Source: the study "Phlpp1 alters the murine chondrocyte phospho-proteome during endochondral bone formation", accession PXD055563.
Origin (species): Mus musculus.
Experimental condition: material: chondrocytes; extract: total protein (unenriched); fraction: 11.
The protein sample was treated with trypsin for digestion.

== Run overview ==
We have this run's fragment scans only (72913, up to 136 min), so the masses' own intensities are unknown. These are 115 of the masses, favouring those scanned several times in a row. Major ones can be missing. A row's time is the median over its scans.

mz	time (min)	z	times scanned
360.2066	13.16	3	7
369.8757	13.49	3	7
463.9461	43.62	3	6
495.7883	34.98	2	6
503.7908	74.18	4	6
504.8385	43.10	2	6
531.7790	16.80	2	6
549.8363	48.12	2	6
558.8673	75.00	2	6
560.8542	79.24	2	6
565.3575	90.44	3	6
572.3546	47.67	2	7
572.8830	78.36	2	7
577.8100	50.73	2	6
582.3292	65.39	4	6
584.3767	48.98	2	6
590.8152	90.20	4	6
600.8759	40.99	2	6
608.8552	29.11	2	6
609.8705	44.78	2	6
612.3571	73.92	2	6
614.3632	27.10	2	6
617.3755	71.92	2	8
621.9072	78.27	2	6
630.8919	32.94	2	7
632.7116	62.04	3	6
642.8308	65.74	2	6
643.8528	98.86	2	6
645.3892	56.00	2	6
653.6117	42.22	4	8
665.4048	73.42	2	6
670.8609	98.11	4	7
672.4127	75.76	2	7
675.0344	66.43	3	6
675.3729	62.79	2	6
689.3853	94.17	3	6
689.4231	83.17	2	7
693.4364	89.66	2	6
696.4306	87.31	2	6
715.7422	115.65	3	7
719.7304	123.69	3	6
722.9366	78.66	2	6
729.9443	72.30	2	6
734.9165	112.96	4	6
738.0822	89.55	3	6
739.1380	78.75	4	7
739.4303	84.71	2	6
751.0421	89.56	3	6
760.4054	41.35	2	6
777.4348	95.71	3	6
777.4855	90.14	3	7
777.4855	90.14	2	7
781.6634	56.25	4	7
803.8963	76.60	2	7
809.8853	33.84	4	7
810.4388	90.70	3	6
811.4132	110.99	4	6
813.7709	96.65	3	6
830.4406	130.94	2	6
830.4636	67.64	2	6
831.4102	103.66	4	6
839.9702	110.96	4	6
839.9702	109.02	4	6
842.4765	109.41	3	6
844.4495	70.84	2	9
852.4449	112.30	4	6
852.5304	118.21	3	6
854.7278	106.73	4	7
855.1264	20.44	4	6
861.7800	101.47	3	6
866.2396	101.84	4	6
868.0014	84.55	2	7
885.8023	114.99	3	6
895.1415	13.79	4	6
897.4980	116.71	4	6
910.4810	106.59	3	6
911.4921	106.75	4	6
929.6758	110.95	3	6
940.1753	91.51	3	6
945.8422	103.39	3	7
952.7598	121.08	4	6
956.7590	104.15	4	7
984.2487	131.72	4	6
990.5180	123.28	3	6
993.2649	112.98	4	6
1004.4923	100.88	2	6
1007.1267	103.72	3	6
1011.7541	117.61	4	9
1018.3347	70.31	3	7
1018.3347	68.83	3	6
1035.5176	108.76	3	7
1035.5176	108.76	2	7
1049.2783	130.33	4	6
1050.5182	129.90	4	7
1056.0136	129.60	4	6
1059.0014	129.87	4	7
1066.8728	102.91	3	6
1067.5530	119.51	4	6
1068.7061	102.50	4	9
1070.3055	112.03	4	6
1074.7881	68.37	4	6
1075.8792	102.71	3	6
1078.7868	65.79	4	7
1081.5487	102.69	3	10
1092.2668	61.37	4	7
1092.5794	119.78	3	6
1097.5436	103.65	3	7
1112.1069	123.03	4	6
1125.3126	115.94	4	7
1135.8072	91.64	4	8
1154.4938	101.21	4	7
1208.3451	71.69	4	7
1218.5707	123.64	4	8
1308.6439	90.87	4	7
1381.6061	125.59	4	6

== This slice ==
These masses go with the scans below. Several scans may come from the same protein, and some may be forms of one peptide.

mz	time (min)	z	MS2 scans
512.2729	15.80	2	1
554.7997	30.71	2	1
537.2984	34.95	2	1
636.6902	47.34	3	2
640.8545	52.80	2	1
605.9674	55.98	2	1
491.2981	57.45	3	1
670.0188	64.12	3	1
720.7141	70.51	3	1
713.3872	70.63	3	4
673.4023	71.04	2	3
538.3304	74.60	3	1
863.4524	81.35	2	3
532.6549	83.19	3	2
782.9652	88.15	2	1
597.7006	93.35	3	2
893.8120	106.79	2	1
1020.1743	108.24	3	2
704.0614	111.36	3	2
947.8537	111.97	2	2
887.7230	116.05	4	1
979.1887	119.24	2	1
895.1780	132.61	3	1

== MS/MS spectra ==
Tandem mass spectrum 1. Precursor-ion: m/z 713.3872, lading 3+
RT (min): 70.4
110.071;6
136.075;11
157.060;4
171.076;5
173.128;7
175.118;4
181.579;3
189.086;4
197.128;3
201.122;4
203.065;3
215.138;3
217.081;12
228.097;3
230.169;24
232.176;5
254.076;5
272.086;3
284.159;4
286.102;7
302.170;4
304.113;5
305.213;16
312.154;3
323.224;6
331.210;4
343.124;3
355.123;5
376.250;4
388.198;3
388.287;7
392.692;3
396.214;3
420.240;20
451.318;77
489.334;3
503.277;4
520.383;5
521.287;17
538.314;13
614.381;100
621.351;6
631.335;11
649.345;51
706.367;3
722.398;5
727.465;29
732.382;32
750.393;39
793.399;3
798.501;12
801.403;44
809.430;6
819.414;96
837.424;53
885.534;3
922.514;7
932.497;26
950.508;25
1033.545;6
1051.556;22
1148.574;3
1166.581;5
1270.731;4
Marked peaks: [(136.075, "immonium Y"), (171.076, "internal TS-H2O"), (173.128, "internal SI-CO"), (189.086, "internal TS"), (197.128, "internal IT-H2O"), (201.122, "internal SI"), (203.065, "internal DS"), (215.138, "internal IT"), (217.081, "internal TD"), (284.159, "internal TSI-H2O"), (286.102, "internal TDS-H2O"), (302.170, "internal TSI"), (304.113, "internal TDS"), (305.213, "cleaved tag"), (420.240, "b1"), (451.318, "y1"), (503.277, "b2-H2O"), (521.287, "b2"), (614.381, "y2"), (621.351, "a3"), (631.335, "b3-H2O"), (649.345, "b3"), (722.398, "a4"), (727.465, "y3"), (732.382, "b4-H2O"), (750.393, "b4"), (798.501, "y4"), (809.430, "y12^2+"), (819.414, "b5-H2O"), (837.424, "b5"), (885.534, "y5"), (922.514, "a6"), (932.497, "b6-H2O"), (950.508, "b6"), (1033.545, "b7-H2O"), (1051.556, "b7"), (1148.574, "b8-H2O"), (1166.581, "b8")]
Assignment: (+304.21)-DTQTSITDSSAIYK(+304.21) (secure, 99%)
From: Signal recognition particle receptor subunit beta (Srprb, P47758)

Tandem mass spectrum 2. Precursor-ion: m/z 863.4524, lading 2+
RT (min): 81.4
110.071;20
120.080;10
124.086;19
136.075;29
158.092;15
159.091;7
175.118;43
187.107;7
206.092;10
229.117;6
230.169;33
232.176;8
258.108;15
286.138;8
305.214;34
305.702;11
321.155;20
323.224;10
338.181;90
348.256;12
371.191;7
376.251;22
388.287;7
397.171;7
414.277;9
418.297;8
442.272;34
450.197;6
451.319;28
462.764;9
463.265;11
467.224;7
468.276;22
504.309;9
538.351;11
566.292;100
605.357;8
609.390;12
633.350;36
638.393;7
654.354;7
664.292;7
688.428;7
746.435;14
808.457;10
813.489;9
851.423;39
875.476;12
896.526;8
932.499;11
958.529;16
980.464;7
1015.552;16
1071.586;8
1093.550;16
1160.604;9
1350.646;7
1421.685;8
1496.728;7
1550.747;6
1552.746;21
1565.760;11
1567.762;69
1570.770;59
Marked peaks: [(136.075, "immonium Y"), (158.092, "y1-NH3"), (175.118, "y1"), (229.117, "internal LD"), (258.108, "internal QE"), (286.138, "internal GLD"), (305.214, "cleaved tag"), (321.155, "y2-NH3"), (338.181, "y2"), (348.256, "a1"), (371.191, "internal QEL"), (376.251, "b1"), (450.197, "y3-NH3"), (467.224, "y3"), (504.309, "b2"), (566.292, "y4"), (605.357, "a3"), (633.350, "b3"), (664.292, "y5-NH3"), (746.435, "b4"), (851.423, "y7"), (875.476, "b5"), (932.499, "b6"), (980.464, "y8"), (1093.550, "y9"), (1160.604, "b8"), (1350.646, "y11")]
Assignment: (+304.21)-AQELEGLDVEYR (secure, 99%)
From: CAP-Gly domain-containing linker protein 2 (Clip2, Q9Z0H8)

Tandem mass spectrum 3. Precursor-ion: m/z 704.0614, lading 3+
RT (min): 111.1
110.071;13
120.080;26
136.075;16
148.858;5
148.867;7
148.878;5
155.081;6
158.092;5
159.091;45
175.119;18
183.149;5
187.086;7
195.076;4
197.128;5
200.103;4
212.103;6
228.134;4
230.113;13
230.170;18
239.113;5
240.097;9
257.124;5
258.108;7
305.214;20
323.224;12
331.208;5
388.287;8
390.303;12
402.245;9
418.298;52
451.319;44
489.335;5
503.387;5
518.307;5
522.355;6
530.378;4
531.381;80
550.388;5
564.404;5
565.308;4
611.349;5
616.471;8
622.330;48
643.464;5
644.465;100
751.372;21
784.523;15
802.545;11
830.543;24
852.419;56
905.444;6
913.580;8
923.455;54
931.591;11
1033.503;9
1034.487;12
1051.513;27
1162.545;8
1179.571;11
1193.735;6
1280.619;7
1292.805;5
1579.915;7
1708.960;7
Marked peaks: [(136.075, "immonium Y"), (158.092, "y1-NH3"), (159.091, "immonium W"), (175.119, "y1"), (200.103, "internal QA"), (212.103, "internal TQ-H2O"), (228.134, "internal AGV"), (230.113, "internal TQ"), (257.124, "internal QQ"), (305.214, "cleaved tag"), (331.208, "y3"), (390.303, "a1"), (402.245, "y4"), (418.298, "b1"), (503.387, "a2"), (531.381, "b2"), (565.308, "y5"), (616.471, "a3"), (622.330, "y6"), (644.465, "b3"), (751.372, "y7"), (802.545, "a4"), (830.543, "b4"), (852.419, "y8"), (905.444, "y9-H2O"), (913.580, "b5-H2O"), (923.455, "y9"), (931.591, "b5"), (1033.503, "y10-H2O"), (1034.487, "y10-NH3"), (1051.513, "y10"), (1162.545, "y11-NH3"), (1179.571, "y11"), (1280.619, "y12")]
Assignment: (+304.21)-LLLWTQQATEGYAGVR (secure, 99%)
From: Dystonin (Dst, Q91ZU6)

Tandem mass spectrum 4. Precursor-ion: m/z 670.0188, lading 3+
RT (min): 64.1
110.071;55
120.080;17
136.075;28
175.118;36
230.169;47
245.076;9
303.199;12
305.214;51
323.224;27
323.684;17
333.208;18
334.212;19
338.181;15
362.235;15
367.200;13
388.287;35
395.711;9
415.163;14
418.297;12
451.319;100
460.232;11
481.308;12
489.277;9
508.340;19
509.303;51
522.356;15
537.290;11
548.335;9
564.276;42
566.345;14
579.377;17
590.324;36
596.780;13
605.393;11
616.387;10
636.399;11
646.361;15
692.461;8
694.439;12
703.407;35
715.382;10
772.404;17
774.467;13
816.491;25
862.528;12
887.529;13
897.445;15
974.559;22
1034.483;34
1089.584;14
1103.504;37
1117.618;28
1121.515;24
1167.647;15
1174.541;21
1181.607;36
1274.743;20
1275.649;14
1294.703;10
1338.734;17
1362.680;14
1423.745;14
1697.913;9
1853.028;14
Marked peaks: [(110.071, "immonium H"), (120.080, "immonium F"), (175.118, "y1"), (245.076, "internal ED"), (305.214, "cleaved tag"), (323.684, "b3^2+"), (362.235, "b1"), (367.200, "b4^2+"), (395.711, "b5^2+"), (460.232, "b6^2+"), (481.308, "a2"), (489.277, "y5"), (509.303, "b2"), (590.324, "y6"), (596.780, "b9^2+"), (646.361, "b3"), (703.407, "y7"), (715.382, "b4-H2O"), (772.404, "b5-H2O"), (816.491, "y8"), (887.529, "y9"), (974.559, "y10"), (1034.483, "b7"), (1089.584, "y11"), (1103.504, "b8-H2O"), (1121.515, "b8"), (1174.541, "b9-H2O"), (1275.649, "y13"), (1362.680, "y14")]
Assignment: (+304.21)-GFHSGEDSALITTAAAR (secure, 99%)
From: Dystonin (Dst, Q91ZU6)

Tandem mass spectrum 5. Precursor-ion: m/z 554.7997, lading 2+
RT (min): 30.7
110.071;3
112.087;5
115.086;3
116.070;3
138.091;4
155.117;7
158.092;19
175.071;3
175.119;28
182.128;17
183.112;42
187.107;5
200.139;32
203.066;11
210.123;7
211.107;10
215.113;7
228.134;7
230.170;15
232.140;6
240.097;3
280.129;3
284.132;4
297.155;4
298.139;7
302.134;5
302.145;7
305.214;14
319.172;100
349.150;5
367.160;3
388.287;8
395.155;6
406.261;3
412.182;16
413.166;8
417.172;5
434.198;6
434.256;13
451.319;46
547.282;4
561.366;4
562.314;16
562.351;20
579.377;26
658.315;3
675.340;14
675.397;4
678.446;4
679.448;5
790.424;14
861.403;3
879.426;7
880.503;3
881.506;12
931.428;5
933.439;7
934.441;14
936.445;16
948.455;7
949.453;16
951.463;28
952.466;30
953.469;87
Marked peaks: [(112.087, "immonium R-NH3"), (158.092, "y1-NH3"), (175.119, "y1"), (215.113, "y2-NH3"), (232.140, "y2"), (302.145, "y3-NH3"), (305.214, "cleaved tag"), (319.172, "y3"), (406.261, "a1"), (417.172, "y4-NH3"), (434.198, "y4"), (434.256, "b1"), (547.282, "y5"), (562.314, "b2"), (658.315, "y6-NH3"), (675.340, "y6"), (675.397, "b3"), (790.424, "b4")]
Assignment: (+304.21)-EQLDSGR (secure, 99%)
From: Peptidyl-prolyl cis-trans isomerase-like 4 (Ppil4, Q9CXG3)

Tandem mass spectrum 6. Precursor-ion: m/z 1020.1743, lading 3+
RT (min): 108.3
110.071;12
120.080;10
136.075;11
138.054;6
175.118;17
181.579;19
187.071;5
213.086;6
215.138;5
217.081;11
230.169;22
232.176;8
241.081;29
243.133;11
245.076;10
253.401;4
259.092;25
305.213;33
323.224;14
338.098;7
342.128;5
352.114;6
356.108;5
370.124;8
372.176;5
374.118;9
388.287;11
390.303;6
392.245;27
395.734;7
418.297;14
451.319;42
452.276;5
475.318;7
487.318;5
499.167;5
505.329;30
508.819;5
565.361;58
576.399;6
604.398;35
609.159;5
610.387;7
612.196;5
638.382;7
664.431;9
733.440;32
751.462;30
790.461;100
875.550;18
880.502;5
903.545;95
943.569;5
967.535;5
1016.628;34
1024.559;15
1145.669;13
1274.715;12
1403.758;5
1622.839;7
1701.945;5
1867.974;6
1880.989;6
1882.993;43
Marked peaks: [(187.071, "internal EG"), (215.138, "internal IE-CO"), (217.081, "internal SE"), (241.081, "internal EE-H2O"), (243.133, "internal IE"), (245.076, "internal ED"), (259.092, "internal EE"), (305.213, "cleaved tag"), (356.108, "internal EED-H2O"), (372.176, "internal IEE"), (374.118, "internal EED"), (392.245, "b1"), (451.319, "y1"), (487.318, "b2-H2O"), (505.329, "b2"), (565.361, "y2"), (576.399, "a3"), (604.398, "b3"), (664.431, "y3"), (733.440, "b4"), (751.462, "y4"), (790.461, "b5"), (875.550, "a6"), (880.502, "y5"), (903.545, "b6"), (967.535, "y6"), (1016.628, "b7"), (1024.559, "y7"), (1145.669, "b8"), (1274.715, "b9"), (1403.758, "b10")]
Assignment: (+304.21)-SIVEGIIEEEEEDEEGSESVNK(+304.21) (secure, 99%)
From: Protein phosphatase methylesterase 1 (Ppme1, Q8BVQ5)

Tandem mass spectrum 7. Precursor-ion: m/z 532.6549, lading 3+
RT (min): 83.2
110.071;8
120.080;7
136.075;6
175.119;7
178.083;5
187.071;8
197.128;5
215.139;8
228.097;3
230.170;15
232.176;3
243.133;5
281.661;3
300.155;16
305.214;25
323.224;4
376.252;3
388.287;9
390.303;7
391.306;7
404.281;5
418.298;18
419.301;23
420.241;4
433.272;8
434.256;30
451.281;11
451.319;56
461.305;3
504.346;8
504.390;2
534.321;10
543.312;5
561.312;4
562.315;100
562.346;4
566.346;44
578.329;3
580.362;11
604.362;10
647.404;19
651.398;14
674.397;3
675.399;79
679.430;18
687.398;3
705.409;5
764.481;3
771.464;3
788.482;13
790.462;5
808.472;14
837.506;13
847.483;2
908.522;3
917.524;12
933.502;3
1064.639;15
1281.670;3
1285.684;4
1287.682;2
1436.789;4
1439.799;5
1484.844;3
Marked peaks: [(215.139, "internal IE-CO"), (243.133, "internal IE"), (305.214, "cleaved tag"), (434.256, "b1"), (451.319, "y1"), (534.321, "a2"), (562.315, "b2"), (566.346, "y2"), (647.404, "a3"), (675.399, "b3"), (679.430, "y3"), (788.482, "b4"), (790.462, "y4-H2O"), (808.472, "y4"), (917.524, "b5")]
Assignment: (+304.21)-EQIIELDK(+304.21) (secure, 99%)
From: Dystonin (Dst, Q91ZU6)

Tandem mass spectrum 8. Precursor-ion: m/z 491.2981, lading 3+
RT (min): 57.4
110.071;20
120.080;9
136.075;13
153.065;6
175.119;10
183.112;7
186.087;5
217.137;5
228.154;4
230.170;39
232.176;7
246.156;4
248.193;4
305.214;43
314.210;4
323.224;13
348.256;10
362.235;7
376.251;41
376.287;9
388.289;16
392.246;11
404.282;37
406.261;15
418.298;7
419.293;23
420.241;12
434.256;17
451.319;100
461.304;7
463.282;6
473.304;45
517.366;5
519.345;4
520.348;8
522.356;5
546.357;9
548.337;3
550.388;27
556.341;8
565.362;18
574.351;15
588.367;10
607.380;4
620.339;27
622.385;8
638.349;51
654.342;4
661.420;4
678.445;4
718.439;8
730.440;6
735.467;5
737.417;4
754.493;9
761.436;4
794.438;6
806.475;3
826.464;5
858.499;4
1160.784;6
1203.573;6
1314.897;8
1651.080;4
Marked peaks: [(305.214, "cleaved tag"), (376.287, "a1"), (404.282, "b1"), (451.319, "y1"), (473.304, "b2-H2O"), (550.388, "y2"), (574.351, "b3-CH4SO"), (620.339, "b3-H2O"), (638.349, "b3"), (661.420, "y3-NH3"), (678.445, "y3"), (718.439, "y4-NH3"), (730.440, "b5-CH4SO"), (735.467, "y4"), (737.417, "b4"), (794.438, "b5"), (858.499, "b6-CH4SO")]
Assignment: (+304.21)-VSM(+15.99)VGQVK(+304.21) (secure, 99%)
From: Protein phosphatase methylesterase 1 (Ppme1, Q8BVQ5)

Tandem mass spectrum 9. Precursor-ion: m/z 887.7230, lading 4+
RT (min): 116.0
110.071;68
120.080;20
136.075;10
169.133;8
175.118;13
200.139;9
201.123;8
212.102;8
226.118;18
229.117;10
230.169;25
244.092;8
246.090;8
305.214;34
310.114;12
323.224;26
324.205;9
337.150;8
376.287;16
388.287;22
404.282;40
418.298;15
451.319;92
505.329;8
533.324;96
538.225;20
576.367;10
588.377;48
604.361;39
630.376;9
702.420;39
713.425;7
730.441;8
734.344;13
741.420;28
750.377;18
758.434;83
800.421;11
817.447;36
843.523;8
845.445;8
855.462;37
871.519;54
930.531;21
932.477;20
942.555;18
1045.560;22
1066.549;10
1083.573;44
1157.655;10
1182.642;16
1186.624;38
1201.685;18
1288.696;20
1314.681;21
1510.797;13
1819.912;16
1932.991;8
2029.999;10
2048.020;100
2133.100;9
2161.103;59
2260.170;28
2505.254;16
Marked peaks: [(110.071, "immonium H"), (201.123, "internal DI-CO"), (226.118, "internal PQ"), (229.117, "internal DI"), (244.092, "internal DQ"), (246.090, "internal MN"), (305.214, "cleaved tag"), (310.114, "internal HGD"), (376.287, "a1"), (404.282, "b1"), (451.319, "y1"), (505.329, "a2"), (533.324, "b2"), (588.377, "y2"), (630.376, "b3"), (702.420, "y3"), (730.441, "a4"), (758.434, "b4"), (800.421, "y4-NH3"), (817.447, "y4"), (843.523, "a5"), (871.519, "b5"), (930.531, "y5"), (942.555, "b6"), (1157.655, "y7"), (1186.624, "b8"), (1288.696, "y8"), (1314.681, "b9"), (1510.797, "b11"), (1819.912, "b14"), (1932.991, "b15"), (2029.999, "b16-H2O"), (2048.020, "b16"), (2133.100, "a17"), (2161.103, "b17"), (2260.170, "b18"), (2505.254, "b20")]
Assignment: (+304.21)-VEPQLAEDQPVHGDIDLVMNLIDNHK(+304.21) (secure, 99%)
From: Dystonin (Dst, Q91ZU6)

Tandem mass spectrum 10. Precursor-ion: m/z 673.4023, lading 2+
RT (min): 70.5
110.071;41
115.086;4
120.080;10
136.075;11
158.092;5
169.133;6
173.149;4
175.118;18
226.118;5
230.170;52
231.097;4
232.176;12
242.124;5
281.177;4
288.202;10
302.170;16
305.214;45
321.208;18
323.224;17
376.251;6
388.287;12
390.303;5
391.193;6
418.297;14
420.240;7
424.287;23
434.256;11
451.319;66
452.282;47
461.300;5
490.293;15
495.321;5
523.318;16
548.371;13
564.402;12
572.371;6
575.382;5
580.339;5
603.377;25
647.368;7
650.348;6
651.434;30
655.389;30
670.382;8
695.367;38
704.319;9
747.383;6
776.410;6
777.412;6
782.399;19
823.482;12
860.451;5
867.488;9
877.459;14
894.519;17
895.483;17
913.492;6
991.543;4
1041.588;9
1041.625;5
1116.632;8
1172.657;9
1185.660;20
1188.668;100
Marked peaks: [(120.080, "immonium F"), (305.214, "cleaved tag"), (424.287, "a1"), (451.319, "y1"), (452.282, "b1"), (495.321, "a2"), (523.318, "b2"), (564.402, "y2"), (580.339, "b3"), (651.434, "y3"), (695.367, "b4"), (782.399, "b5"), (823.482, "y5"), (867.488, "a6"), (894.519, "y6"), (895.483, "b6")]
Assignment: (+304.21)-FAGDSLK(+304.21) (secure, 99%)
From: Dystonin (Dst, Q91ZU6)

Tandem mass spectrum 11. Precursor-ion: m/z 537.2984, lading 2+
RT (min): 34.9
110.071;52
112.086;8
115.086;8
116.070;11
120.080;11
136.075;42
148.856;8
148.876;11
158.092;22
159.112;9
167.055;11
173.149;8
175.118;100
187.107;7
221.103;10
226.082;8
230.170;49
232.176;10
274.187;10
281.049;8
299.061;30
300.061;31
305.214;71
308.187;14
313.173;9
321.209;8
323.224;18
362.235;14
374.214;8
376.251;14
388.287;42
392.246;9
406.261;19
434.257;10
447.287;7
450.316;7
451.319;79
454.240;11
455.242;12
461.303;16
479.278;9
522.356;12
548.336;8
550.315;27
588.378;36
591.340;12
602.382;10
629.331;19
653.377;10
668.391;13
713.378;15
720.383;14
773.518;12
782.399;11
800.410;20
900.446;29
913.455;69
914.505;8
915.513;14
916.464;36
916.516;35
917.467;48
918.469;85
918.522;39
Marked peaks: [(112.086, "immonium R-NH3"), (136.075, "immonium Y"), (158.092, "y1-NH3"), (175.118, "y1"), (274.187, "y2"), (305.214, "cleaved tag"), (392.246, "b1"), (479.278, "b2"), (550.315, "b3"), (713.378, "b4"), (782.399, "b5-H2O"), (800.410, "b5")]
Assignment: (+304.21)-SSAYSVR (probable, 85%)
From: Transmembrane protein 18 (Tmem18, Q3TUD9)

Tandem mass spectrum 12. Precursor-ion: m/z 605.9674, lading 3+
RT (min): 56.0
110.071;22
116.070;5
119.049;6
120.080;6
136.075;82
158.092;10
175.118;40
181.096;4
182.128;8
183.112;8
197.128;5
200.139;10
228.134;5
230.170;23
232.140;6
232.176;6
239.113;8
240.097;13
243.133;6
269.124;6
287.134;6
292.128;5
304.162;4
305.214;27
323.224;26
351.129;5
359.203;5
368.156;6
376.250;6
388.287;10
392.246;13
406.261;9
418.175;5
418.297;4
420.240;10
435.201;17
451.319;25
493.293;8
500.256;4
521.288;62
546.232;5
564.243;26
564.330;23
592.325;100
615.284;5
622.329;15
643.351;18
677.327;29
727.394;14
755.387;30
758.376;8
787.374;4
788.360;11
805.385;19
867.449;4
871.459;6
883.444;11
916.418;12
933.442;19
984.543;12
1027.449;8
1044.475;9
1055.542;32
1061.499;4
Marked peaks: [(136.075, "immonium Y"), (158.092, "y1-NH3"), (175.118, "y1"), (243.133, "internal IE"), (287.134, "y2-NH3"), (292.128, "internal YQ"), (304.162, "y2"), (305.214, "cleaved tag"), (392.246, "b1"), (418.175, "y3-NH3"), (435.201, "y3"), (493.293, "a2"), (521.288, "b2"), (546.232, "y4-H2O"), (564.243, "y4"), (564.330, "a3"), (592.325, "b3"), (677.327, "y5"), (727.394, "a4"), (755.387, "b4"), (787.374, "y6-H2O"), (788.360, "y6-NH3"), (805.385, "y6"), (883.444, "b5"), (916.418, "y7-NH3"), (933.442, "y7"), (1044.475, "y8-NH3"), (1061.499, "y8")]
Assignment: (+304.21)-SEAYQQQIEMER (secure, 99%)
From: Dystonin (Dst, Q91ZU6)

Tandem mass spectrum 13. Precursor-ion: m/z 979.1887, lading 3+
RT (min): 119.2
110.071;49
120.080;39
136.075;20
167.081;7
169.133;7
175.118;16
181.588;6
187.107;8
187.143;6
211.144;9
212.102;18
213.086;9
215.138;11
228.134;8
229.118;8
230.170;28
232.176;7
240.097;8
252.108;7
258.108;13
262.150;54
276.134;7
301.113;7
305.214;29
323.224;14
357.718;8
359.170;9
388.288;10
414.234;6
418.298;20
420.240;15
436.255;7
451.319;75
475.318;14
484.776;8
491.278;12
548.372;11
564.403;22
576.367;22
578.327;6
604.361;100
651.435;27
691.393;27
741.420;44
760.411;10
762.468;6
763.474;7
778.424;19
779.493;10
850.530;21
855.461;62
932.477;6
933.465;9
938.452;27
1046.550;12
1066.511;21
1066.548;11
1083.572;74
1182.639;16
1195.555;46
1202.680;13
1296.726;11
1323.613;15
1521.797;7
Marked peaks: [(120.080, "immonium F"), (187.143, "internal TL-CO"), (215.138, "internal TL"), (240.097, "internal QE-H2O"), (258.108, "internal QE"), (276.134, "internal FQ"), (305.214, "cleaved tag"), (414.234, "internal QTLA"), (420.240, "b1"), (451.319, "y1"), (491.278, "b2"), (564.403, "y2"), (576.367, "a3"), (604.361, "b3"), (651.435, "y3"), (691.393, "b4"), (760.411, "b5-H2O"), (762.468, "y4-NH3"), (763.474, "y4-NH3 13C"), (778.424, "b5"), (779.493, "y4"), (850.530, "y5"), (938.452, "b6"), (1066.511, "b7"), (1195.555, "b8"), (1323.613, "b9")]
Assignment: (+304.21)-DALSSC(+57.02)QEQLSAFQTLAQSLK(+304.21) isolated at M+2 (probable, 95%) / (+304.21)-DALSSC(+57.02)QEQLSAFQ(+0.98)TLAQSLK(+304.21) isolated at M+1 (outside chance, 5%)
Deamidation and a 13C precursor both add about 1 Da.
From: Dystonin (Dst, Q91ZU6)

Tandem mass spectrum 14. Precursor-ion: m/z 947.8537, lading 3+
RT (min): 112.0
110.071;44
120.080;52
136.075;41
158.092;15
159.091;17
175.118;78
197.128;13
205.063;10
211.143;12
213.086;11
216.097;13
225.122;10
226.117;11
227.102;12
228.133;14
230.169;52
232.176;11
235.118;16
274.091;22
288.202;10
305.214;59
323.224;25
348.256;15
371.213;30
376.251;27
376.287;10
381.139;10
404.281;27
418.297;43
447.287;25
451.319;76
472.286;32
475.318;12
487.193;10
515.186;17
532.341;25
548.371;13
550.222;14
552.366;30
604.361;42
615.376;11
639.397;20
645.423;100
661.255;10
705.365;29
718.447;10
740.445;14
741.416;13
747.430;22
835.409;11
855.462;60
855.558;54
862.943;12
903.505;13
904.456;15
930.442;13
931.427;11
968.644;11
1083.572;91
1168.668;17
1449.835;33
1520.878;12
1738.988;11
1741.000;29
Marked peaks: [(136.075, "immonium Y"), (305.214, "cleaved tag"), (376.287, "a1"), (404.281, "b1"), (451.319, "y1"), (475.318, "b2"), (532.341, "b3"), (552.366, "y2"), (639.397, "y3"), (645.423, "b4"), (740.445, "y4"), (855.558, "b6"), (903.505, "y5"), (968.644, "b7")]
Assignment: (+304.21)-VAGLPLISSTYGM(+15.99)VSAAYTSTK(+304.21) (secure, 99%)
From: Perilipin-3 (Plin3, Q9DBG5)

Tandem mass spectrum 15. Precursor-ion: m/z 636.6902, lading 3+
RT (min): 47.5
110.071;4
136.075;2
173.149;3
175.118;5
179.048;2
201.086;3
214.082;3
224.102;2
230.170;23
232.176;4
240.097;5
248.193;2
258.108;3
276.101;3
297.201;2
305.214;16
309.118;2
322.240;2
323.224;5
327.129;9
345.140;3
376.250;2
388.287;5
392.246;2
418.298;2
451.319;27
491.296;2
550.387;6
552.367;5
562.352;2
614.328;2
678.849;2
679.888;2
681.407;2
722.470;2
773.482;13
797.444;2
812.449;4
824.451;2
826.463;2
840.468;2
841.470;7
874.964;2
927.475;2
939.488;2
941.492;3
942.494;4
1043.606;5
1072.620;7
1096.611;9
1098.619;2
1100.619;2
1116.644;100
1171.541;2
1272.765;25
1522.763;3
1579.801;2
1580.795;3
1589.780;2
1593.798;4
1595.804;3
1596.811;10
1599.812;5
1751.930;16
Marked peaks: [(305.214, "cleaved tag"), (451.319, "y1"), (491.296, "b3^2+"), (552.367, "y2"), (614.328, "b5^2+"), (678.849, "b6^2+"), (681.407, "y3"), (812.449, "y4"), (927.475, "y5"), (1096.611, "b4"), (1171.541, "y7")]
Assignment: (+304.21)-K(+304.21)EDDMETK(+304.21) (probable, 90%)
From: Protein phosphatase methylesterase 1 (Ppme1, Q8BVQ5)

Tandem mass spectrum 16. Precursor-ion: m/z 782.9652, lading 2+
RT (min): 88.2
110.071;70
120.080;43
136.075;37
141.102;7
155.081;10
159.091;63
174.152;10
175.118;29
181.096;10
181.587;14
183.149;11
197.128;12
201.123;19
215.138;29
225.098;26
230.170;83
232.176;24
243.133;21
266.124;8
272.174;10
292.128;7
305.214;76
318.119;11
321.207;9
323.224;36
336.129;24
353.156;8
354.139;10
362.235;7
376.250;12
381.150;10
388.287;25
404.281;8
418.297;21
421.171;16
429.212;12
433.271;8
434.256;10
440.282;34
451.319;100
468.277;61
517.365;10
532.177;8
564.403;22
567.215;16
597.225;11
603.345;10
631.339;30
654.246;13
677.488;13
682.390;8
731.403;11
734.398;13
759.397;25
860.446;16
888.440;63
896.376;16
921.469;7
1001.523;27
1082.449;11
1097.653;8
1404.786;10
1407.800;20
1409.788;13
Marked peaks: [(136.075, "immonium Y"), (305.214, "cleaved tag"), (421.171, "internal YQE"), (440.282, "a1"), (451.319, "y1"), (468.277, "b1"), (564.403, "y2"), (603.345, "a2"), (631.339, "b2"), (677.488, "y3"), (731.403, "a3"), (759.397, "b3"), (860.446, "a4"), (888.440, "b4"), (1001.523, "b5"), (1097.653, "y6")]
Assignment: (+304.21)-YYQELLK(+304.21) (secure, 98%)
From: Dystonin (Dst, Q91ZU6)

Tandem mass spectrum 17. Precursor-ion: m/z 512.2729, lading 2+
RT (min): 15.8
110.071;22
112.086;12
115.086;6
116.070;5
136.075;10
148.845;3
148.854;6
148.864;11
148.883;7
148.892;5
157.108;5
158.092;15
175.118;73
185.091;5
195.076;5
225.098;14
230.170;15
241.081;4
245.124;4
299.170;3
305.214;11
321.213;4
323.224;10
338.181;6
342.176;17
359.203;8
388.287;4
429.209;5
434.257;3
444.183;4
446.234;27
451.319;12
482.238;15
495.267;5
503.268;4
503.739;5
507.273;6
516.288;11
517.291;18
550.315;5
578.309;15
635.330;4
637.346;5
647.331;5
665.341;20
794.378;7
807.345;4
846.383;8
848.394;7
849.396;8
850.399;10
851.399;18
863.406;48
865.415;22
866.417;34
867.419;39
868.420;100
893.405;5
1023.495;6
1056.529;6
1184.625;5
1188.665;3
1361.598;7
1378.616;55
Marked peaks: no ion series assigned
Assignment: not identified

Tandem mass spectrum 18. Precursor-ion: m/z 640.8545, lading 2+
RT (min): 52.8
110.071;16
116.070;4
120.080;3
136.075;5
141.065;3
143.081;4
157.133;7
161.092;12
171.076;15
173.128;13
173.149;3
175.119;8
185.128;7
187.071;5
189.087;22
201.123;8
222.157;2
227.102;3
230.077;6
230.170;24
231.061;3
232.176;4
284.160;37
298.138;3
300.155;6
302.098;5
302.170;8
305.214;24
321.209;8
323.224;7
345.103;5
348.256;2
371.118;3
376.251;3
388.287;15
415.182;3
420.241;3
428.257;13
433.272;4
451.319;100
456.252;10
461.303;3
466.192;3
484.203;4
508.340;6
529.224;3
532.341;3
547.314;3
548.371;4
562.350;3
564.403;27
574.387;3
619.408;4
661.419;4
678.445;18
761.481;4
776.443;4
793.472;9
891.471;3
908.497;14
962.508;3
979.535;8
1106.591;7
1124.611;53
Marked peaks: [(157.133, "internal LA-CO"), (161.092, "a2"), (171.076, "b2-H2O"), (173.128, "internal SL-CO"), (185.128, "internal LA"), (187.071, "internal AD"), (189.087, "b2"), (201.123, "internal SL"), (230.077, "internal DN"), (231.061, "internal DD"), (284.160, "b3-H2O"), (300.155, "internal LAD"), (302.098, "internal ADD"), (302.170, "b3"), (305.214, "cleaved tag"), (345.103, "internal DDN"), (415.182, "internal LADD"), (451.319, "y1"), (564.403, "y2"), (661.419, "y3-NH3"), (678.445, "y3"), (776.443, "y4-NH3"), (793.472, "y4"), (891.471, "y5-NH3"), (908.497, "y5"), (962.508, "y6-NH3"), (979.535, "y6")]
Assignment: TSLADDNLK(+304.21) (secure, 99%)
From: Dystonin (Dst, Q91ZU6)

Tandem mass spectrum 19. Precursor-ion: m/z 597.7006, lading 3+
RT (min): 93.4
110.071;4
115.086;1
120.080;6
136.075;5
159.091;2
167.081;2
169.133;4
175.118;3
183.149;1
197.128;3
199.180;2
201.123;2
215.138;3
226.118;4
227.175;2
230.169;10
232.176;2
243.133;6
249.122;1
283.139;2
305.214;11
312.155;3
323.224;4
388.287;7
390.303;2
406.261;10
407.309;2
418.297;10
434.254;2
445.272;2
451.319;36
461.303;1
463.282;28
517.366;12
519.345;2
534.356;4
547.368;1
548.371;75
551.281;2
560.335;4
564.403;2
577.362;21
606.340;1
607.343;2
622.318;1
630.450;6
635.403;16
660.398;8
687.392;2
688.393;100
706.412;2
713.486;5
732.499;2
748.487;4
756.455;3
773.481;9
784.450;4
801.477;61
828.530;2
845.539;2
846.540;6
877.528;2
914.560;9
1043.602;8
Marked peaks: [(199.180, "internal LL-CO"), (201.123, "internal LS"), (215.138, "internal LE-CO"), (226.118, "internal PQ"), (227.175, "internal LL"), (243.133, "internal LE"), (283.139, "internal GPQ"), (305.214, "cleaved tag"), (406.261, "b1"), (445.272, "b2-H2O"), (451.319, "y1"), (463.282, "b2"), (548.371, "y2"), (560.335, "b3"), (635.403, "y3"), (660.398, "a4"), (688.393, "b4"), (748.487, "y4"), (773.481, "a5"), (784.450, "b5-NH3"), (801.477, "b5"), (877.528, "y5"), (914.560, "b6"), (1043.602, "b7")]
Assignment: (+304.21)-TGPQLLELSPK(+304.21) (secure, 99%)
From: Dystonin (Dst, Q91ZU6)

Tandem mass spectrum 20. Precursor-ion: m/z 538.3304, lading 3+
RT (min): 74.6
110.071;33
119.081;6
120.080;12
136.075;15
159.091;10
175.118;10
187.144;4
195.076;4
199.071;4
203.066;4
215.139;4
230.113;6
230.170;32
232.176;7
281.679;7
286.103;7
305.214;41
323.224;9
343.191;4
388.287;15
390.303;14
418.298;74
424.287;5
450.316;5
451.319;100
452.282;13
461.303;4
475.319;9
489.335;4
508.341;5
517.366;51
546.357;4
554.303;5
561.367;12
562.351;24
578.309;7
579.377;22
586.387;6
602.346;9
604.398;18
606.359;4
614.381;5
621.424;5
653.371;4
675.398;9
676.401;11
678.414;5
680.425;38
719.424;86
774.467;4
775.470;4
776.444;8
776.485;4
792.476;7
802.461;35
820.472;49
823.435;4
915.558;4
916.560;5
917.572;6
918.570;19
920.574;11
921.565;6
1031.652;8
Marked peaks: [(187.144, "internal TI-CO"), (203.066, "internal SD"), (215.139, "internal TI"), (230.113, "internal TQ"), (281.679, "y2-NH3^2+"), (305.214, "cleaved tag"), (390.303, "a1"), (418.298, "b1"), (451.319, "y1"), (517.366, "b2"), (561.367, "y2-H2O"), (562.351, "y2-NH3"), (579.377, "y2"), (586.387, "b3-H2O"), (604.398, "b3"), (680.425, "y3"), (719.424, "b4"), (776.485, "y4-NH3"), (792.476, "a5"), (802.461, "b5-H2O"), (820.472, "b5")]
Assignment: (+304.21)-LVSDTITQK(+304.21) (secure, 99%)
From: Dystonin (Dst, Q91ZU6)

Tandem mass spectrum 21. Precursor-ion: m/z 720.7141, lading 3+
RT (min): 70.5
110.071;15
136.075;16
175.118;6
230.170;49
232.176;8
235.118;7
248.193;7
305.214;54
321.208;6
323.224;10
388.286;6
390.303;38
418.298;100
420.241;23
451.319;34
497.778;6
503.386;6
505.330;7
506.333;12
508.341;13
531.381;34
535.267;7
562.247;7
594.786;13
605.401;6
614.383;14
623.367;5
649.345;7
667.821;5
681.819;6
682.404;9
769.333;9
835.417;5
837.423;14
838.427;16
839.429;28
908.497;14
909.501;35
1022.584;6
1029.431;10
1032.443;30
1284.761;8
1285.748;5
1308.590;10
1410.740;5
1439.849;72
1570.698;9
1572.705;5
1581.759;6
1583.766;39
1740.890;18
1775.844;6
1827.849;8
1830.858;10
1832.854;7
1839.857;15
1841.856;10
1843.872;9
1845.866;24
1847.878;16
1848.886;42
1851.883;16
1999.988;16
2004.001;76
Marked peaks: [(136.075, "immonium Y"), (305.214, "cleaved tag"), (420.241, "b1"), (451.319, "y1"), (614.383, "y2"), (649.345, "b3"), (837.423, "b5"), (1410.740, "y10"), (1740.890, "y13")]
Assignment: (+304.21)-DTQTSITDSSAIYK(+304.21) with a sodium ion in place of a proton (+21.982 Da) (unlocalised) (uncertain, 40%)
From: Signal recognition particle receptor subunit beta (Srprb, P47758), if the peptide is right

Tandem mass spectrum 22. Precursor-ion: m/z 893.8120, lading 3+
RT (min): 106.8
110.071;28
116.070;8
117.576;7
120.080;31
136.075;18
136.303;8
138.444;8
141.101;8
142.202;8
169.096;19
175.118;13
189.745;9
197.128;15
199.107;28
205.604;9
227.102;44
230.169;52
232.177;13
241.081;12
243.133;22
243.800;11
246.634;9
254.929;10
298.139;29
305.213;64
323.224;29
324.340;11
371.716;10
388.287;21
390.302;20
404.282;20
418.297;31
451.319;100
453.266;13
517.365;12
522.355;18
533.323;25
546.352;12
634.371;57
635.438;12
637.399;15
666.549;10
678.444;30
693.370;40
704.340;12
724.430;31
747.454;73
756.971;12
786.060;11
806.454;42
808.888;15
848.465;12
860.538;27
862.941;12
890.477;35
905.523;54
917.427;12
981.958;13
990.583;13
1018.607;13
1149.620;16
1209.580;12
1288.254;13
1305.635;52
Marked peaks: [(298.139, "internal PEA"), (305.213, "cleaved tag"), (390.302, "a1"), (418.297, "b1"), (451.319, "y1"), (453.266, "y5-H2O^2+"), (634.371, "b3"), (637.399, "y2"), (724.430, "y3"), (747.454, "b4"), (860.538, "b5"), (1149.620, "y7")]
Assignment: (+304.21)-LSELLEENPEAPEAQSWK(+304.21) isolated at M+1 (probable, 90%)
From: Dystonin (Dst, Q91ZU6)

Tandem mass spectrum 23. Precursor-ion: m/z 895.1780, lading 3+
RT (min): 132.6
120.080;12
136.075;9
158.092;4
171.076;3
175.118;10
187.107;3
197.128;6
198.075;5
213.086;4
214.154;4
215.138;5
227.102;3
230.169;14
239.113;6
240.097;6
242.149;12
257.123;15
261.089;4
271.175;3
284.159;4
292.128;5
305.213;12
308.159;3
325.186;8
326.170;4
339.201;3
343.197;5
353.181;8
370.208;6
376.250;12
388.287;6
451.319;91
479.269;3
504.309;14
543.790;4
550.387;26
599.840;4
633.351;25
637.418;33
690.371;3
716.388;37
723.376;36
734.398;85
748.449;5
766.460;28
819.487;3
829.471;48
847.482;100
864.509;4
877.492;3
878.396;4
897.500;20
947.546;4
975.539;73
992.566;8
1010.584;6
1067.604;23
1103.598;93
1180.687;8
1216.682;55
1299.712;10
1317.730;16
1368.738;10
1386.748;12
Marked peaks: [(187.107, "internal SV"), (197.128, "internal TL-H2O"), (214.154, "internal LQ-CO"), (215.138, "internal TL"), (242.149, "internal LQ"), (257.123, "internal QQ"), (261.089, "internal ME"), (305.213, "cleaved tag"), (325.186, "internal TLQ-H2O"), (343.197, "internal TLQ"), (370.208, "internal LQQ"), (376.250, "b1"), (451.319, "y1"), (504.309, "b2"), (550.387, "y2"), (633.351, "b3"), (637.418, "y3"), (716.388, "b4-H2O"), (734.398, "b4"), (748.449, "y4-H2O"), (766.460, "y4"), (819.487, "a5"), (829.471, "b5-H2O"), (847.482, "b5"), (897.500, "y5"), (947.546, "a6"), (975.539, "b6"), (992.566, "y6-H2O"), (1010.584, "y6"), (1067.604, "y7"), (1103.598, "b7"), (1180.687, "y8"), (1216.682, "b8"), (1299.712, "b9-H2O"), (1317.730, "b9"), (1386.748, "b10-H2O")]
Assignment: (+304.21)-AQETLQQLTSVLGLMESVK(+304.21) (secure, 99%)
From: Perilipin-3 (Plin3, Q9DBG5)

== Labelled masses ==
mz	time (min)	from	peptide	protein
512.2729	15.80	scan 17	unlabelled	-
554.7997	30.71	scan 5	(+304.21)-EQLDSGR	Ppil4
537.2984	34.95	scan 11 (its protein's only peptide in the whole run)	(+304.21)-SSAYSVR	Tmem18 (rests on one peptide)
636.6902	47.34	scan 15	(+304.21)-K(+304.21)EDDMETK(+304.21)	Ppme1
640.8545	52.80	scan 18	TSLADDNLK(+304.21)	Dst
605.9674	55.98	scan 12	(+304.21)-SEAYQQQIEMER	Dst
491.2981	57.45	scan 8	(+304.21)-VSM(+15.99)VGQVK(+304.21)	Ppme1
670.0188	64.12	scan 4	(+304.21)-GFHSGEDSALITTAAAR	Dst
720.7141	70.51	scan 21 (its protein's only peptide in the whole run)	(+304.21)-DTQTSITDSSAIYK(+304.21), carrying a sodium ion in place of a proton (+21.982 Da) at an undetermined site (only a guess)	Srprb, if the peptide is right (rests on one peptide)
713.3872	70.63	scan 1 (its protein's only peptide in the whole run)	(+304.21)-DTQTSITDSSAIYK(+304.21)	Srprb (rests on one peptide)
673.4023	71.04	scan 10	(+304.21)-FAGDSLK(+304.21)	Dst
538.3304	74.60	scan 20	(+304.21)-LVSDTITQK(+304.21)	Dst
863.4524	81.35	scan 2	(+304.21)-AQELEGLDVEYR	Clip2
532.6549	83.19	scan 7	(+304.21)-EQIIELDK(+304.21)	Dst
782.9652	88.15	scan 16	(+304.21)-YYQELLK(+304.21)	Dst
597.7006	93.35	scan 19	(+304.21)-TGPQLLELSPK(+304.21)	Dst
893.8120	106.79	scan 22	(+304.21)-LSELLEENPEAPEAQSWK(+304.21) isolated at M+1	Dst
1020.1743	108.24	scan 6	(+304.21)-SIVEGIIEEEEEDEEGSESVNK(+304.21)	Ppme1
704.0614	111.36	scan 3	(+304.21)-LLLWTQQATEGYAGVR	Dst
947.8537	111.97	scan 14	(+304.21)-VAGLPLISSTYGM(+15.99)VSAAYTSTK(+304.21)	Plin3
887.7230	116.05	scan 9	(+304.21)-VEPQLAEDQPVHGDIDLVMNLIDNHK(+304.21)	Dst
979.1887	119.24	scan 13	(+304.21)-DALSSC(+57.02)QEQLSAFQTLAQSLK(+304.21) isolated at M+2	Dst
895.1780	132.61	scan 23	(+304.21)-AQETLQQLTSVLGLMESVK(+304.21)	Plin3

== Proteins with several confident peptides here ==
- Scans 3, 4, 7, 9, 10, 12, 13, 16, 18, 19, 20 and 22: 12 peptides of Dystonin (Dst, Q91ZU6). These scans cover residues 157-172, 1046-1052, 1419-1425, 4296-4316, 4510-4527, 5633-5641, 5822-5832, 6137-6148, 6472-6479, 6597-6605, 6655-6680 and 7284-7300 of its 7393 residues.
- Scans 6, 8 and 15: 3 peptides of Protein phosphatase methylesterase 1 (Ppme1, Q8BVQ5). These scans cover residues 229-236, 249-270 and 273-280 of its 386 residues.
- Scans 14 and 23: 2 peptides of Perilipin-3 (Plin3, Q9DBG5). These scans cover residues 29-50 and 269-287 of its 437 residues.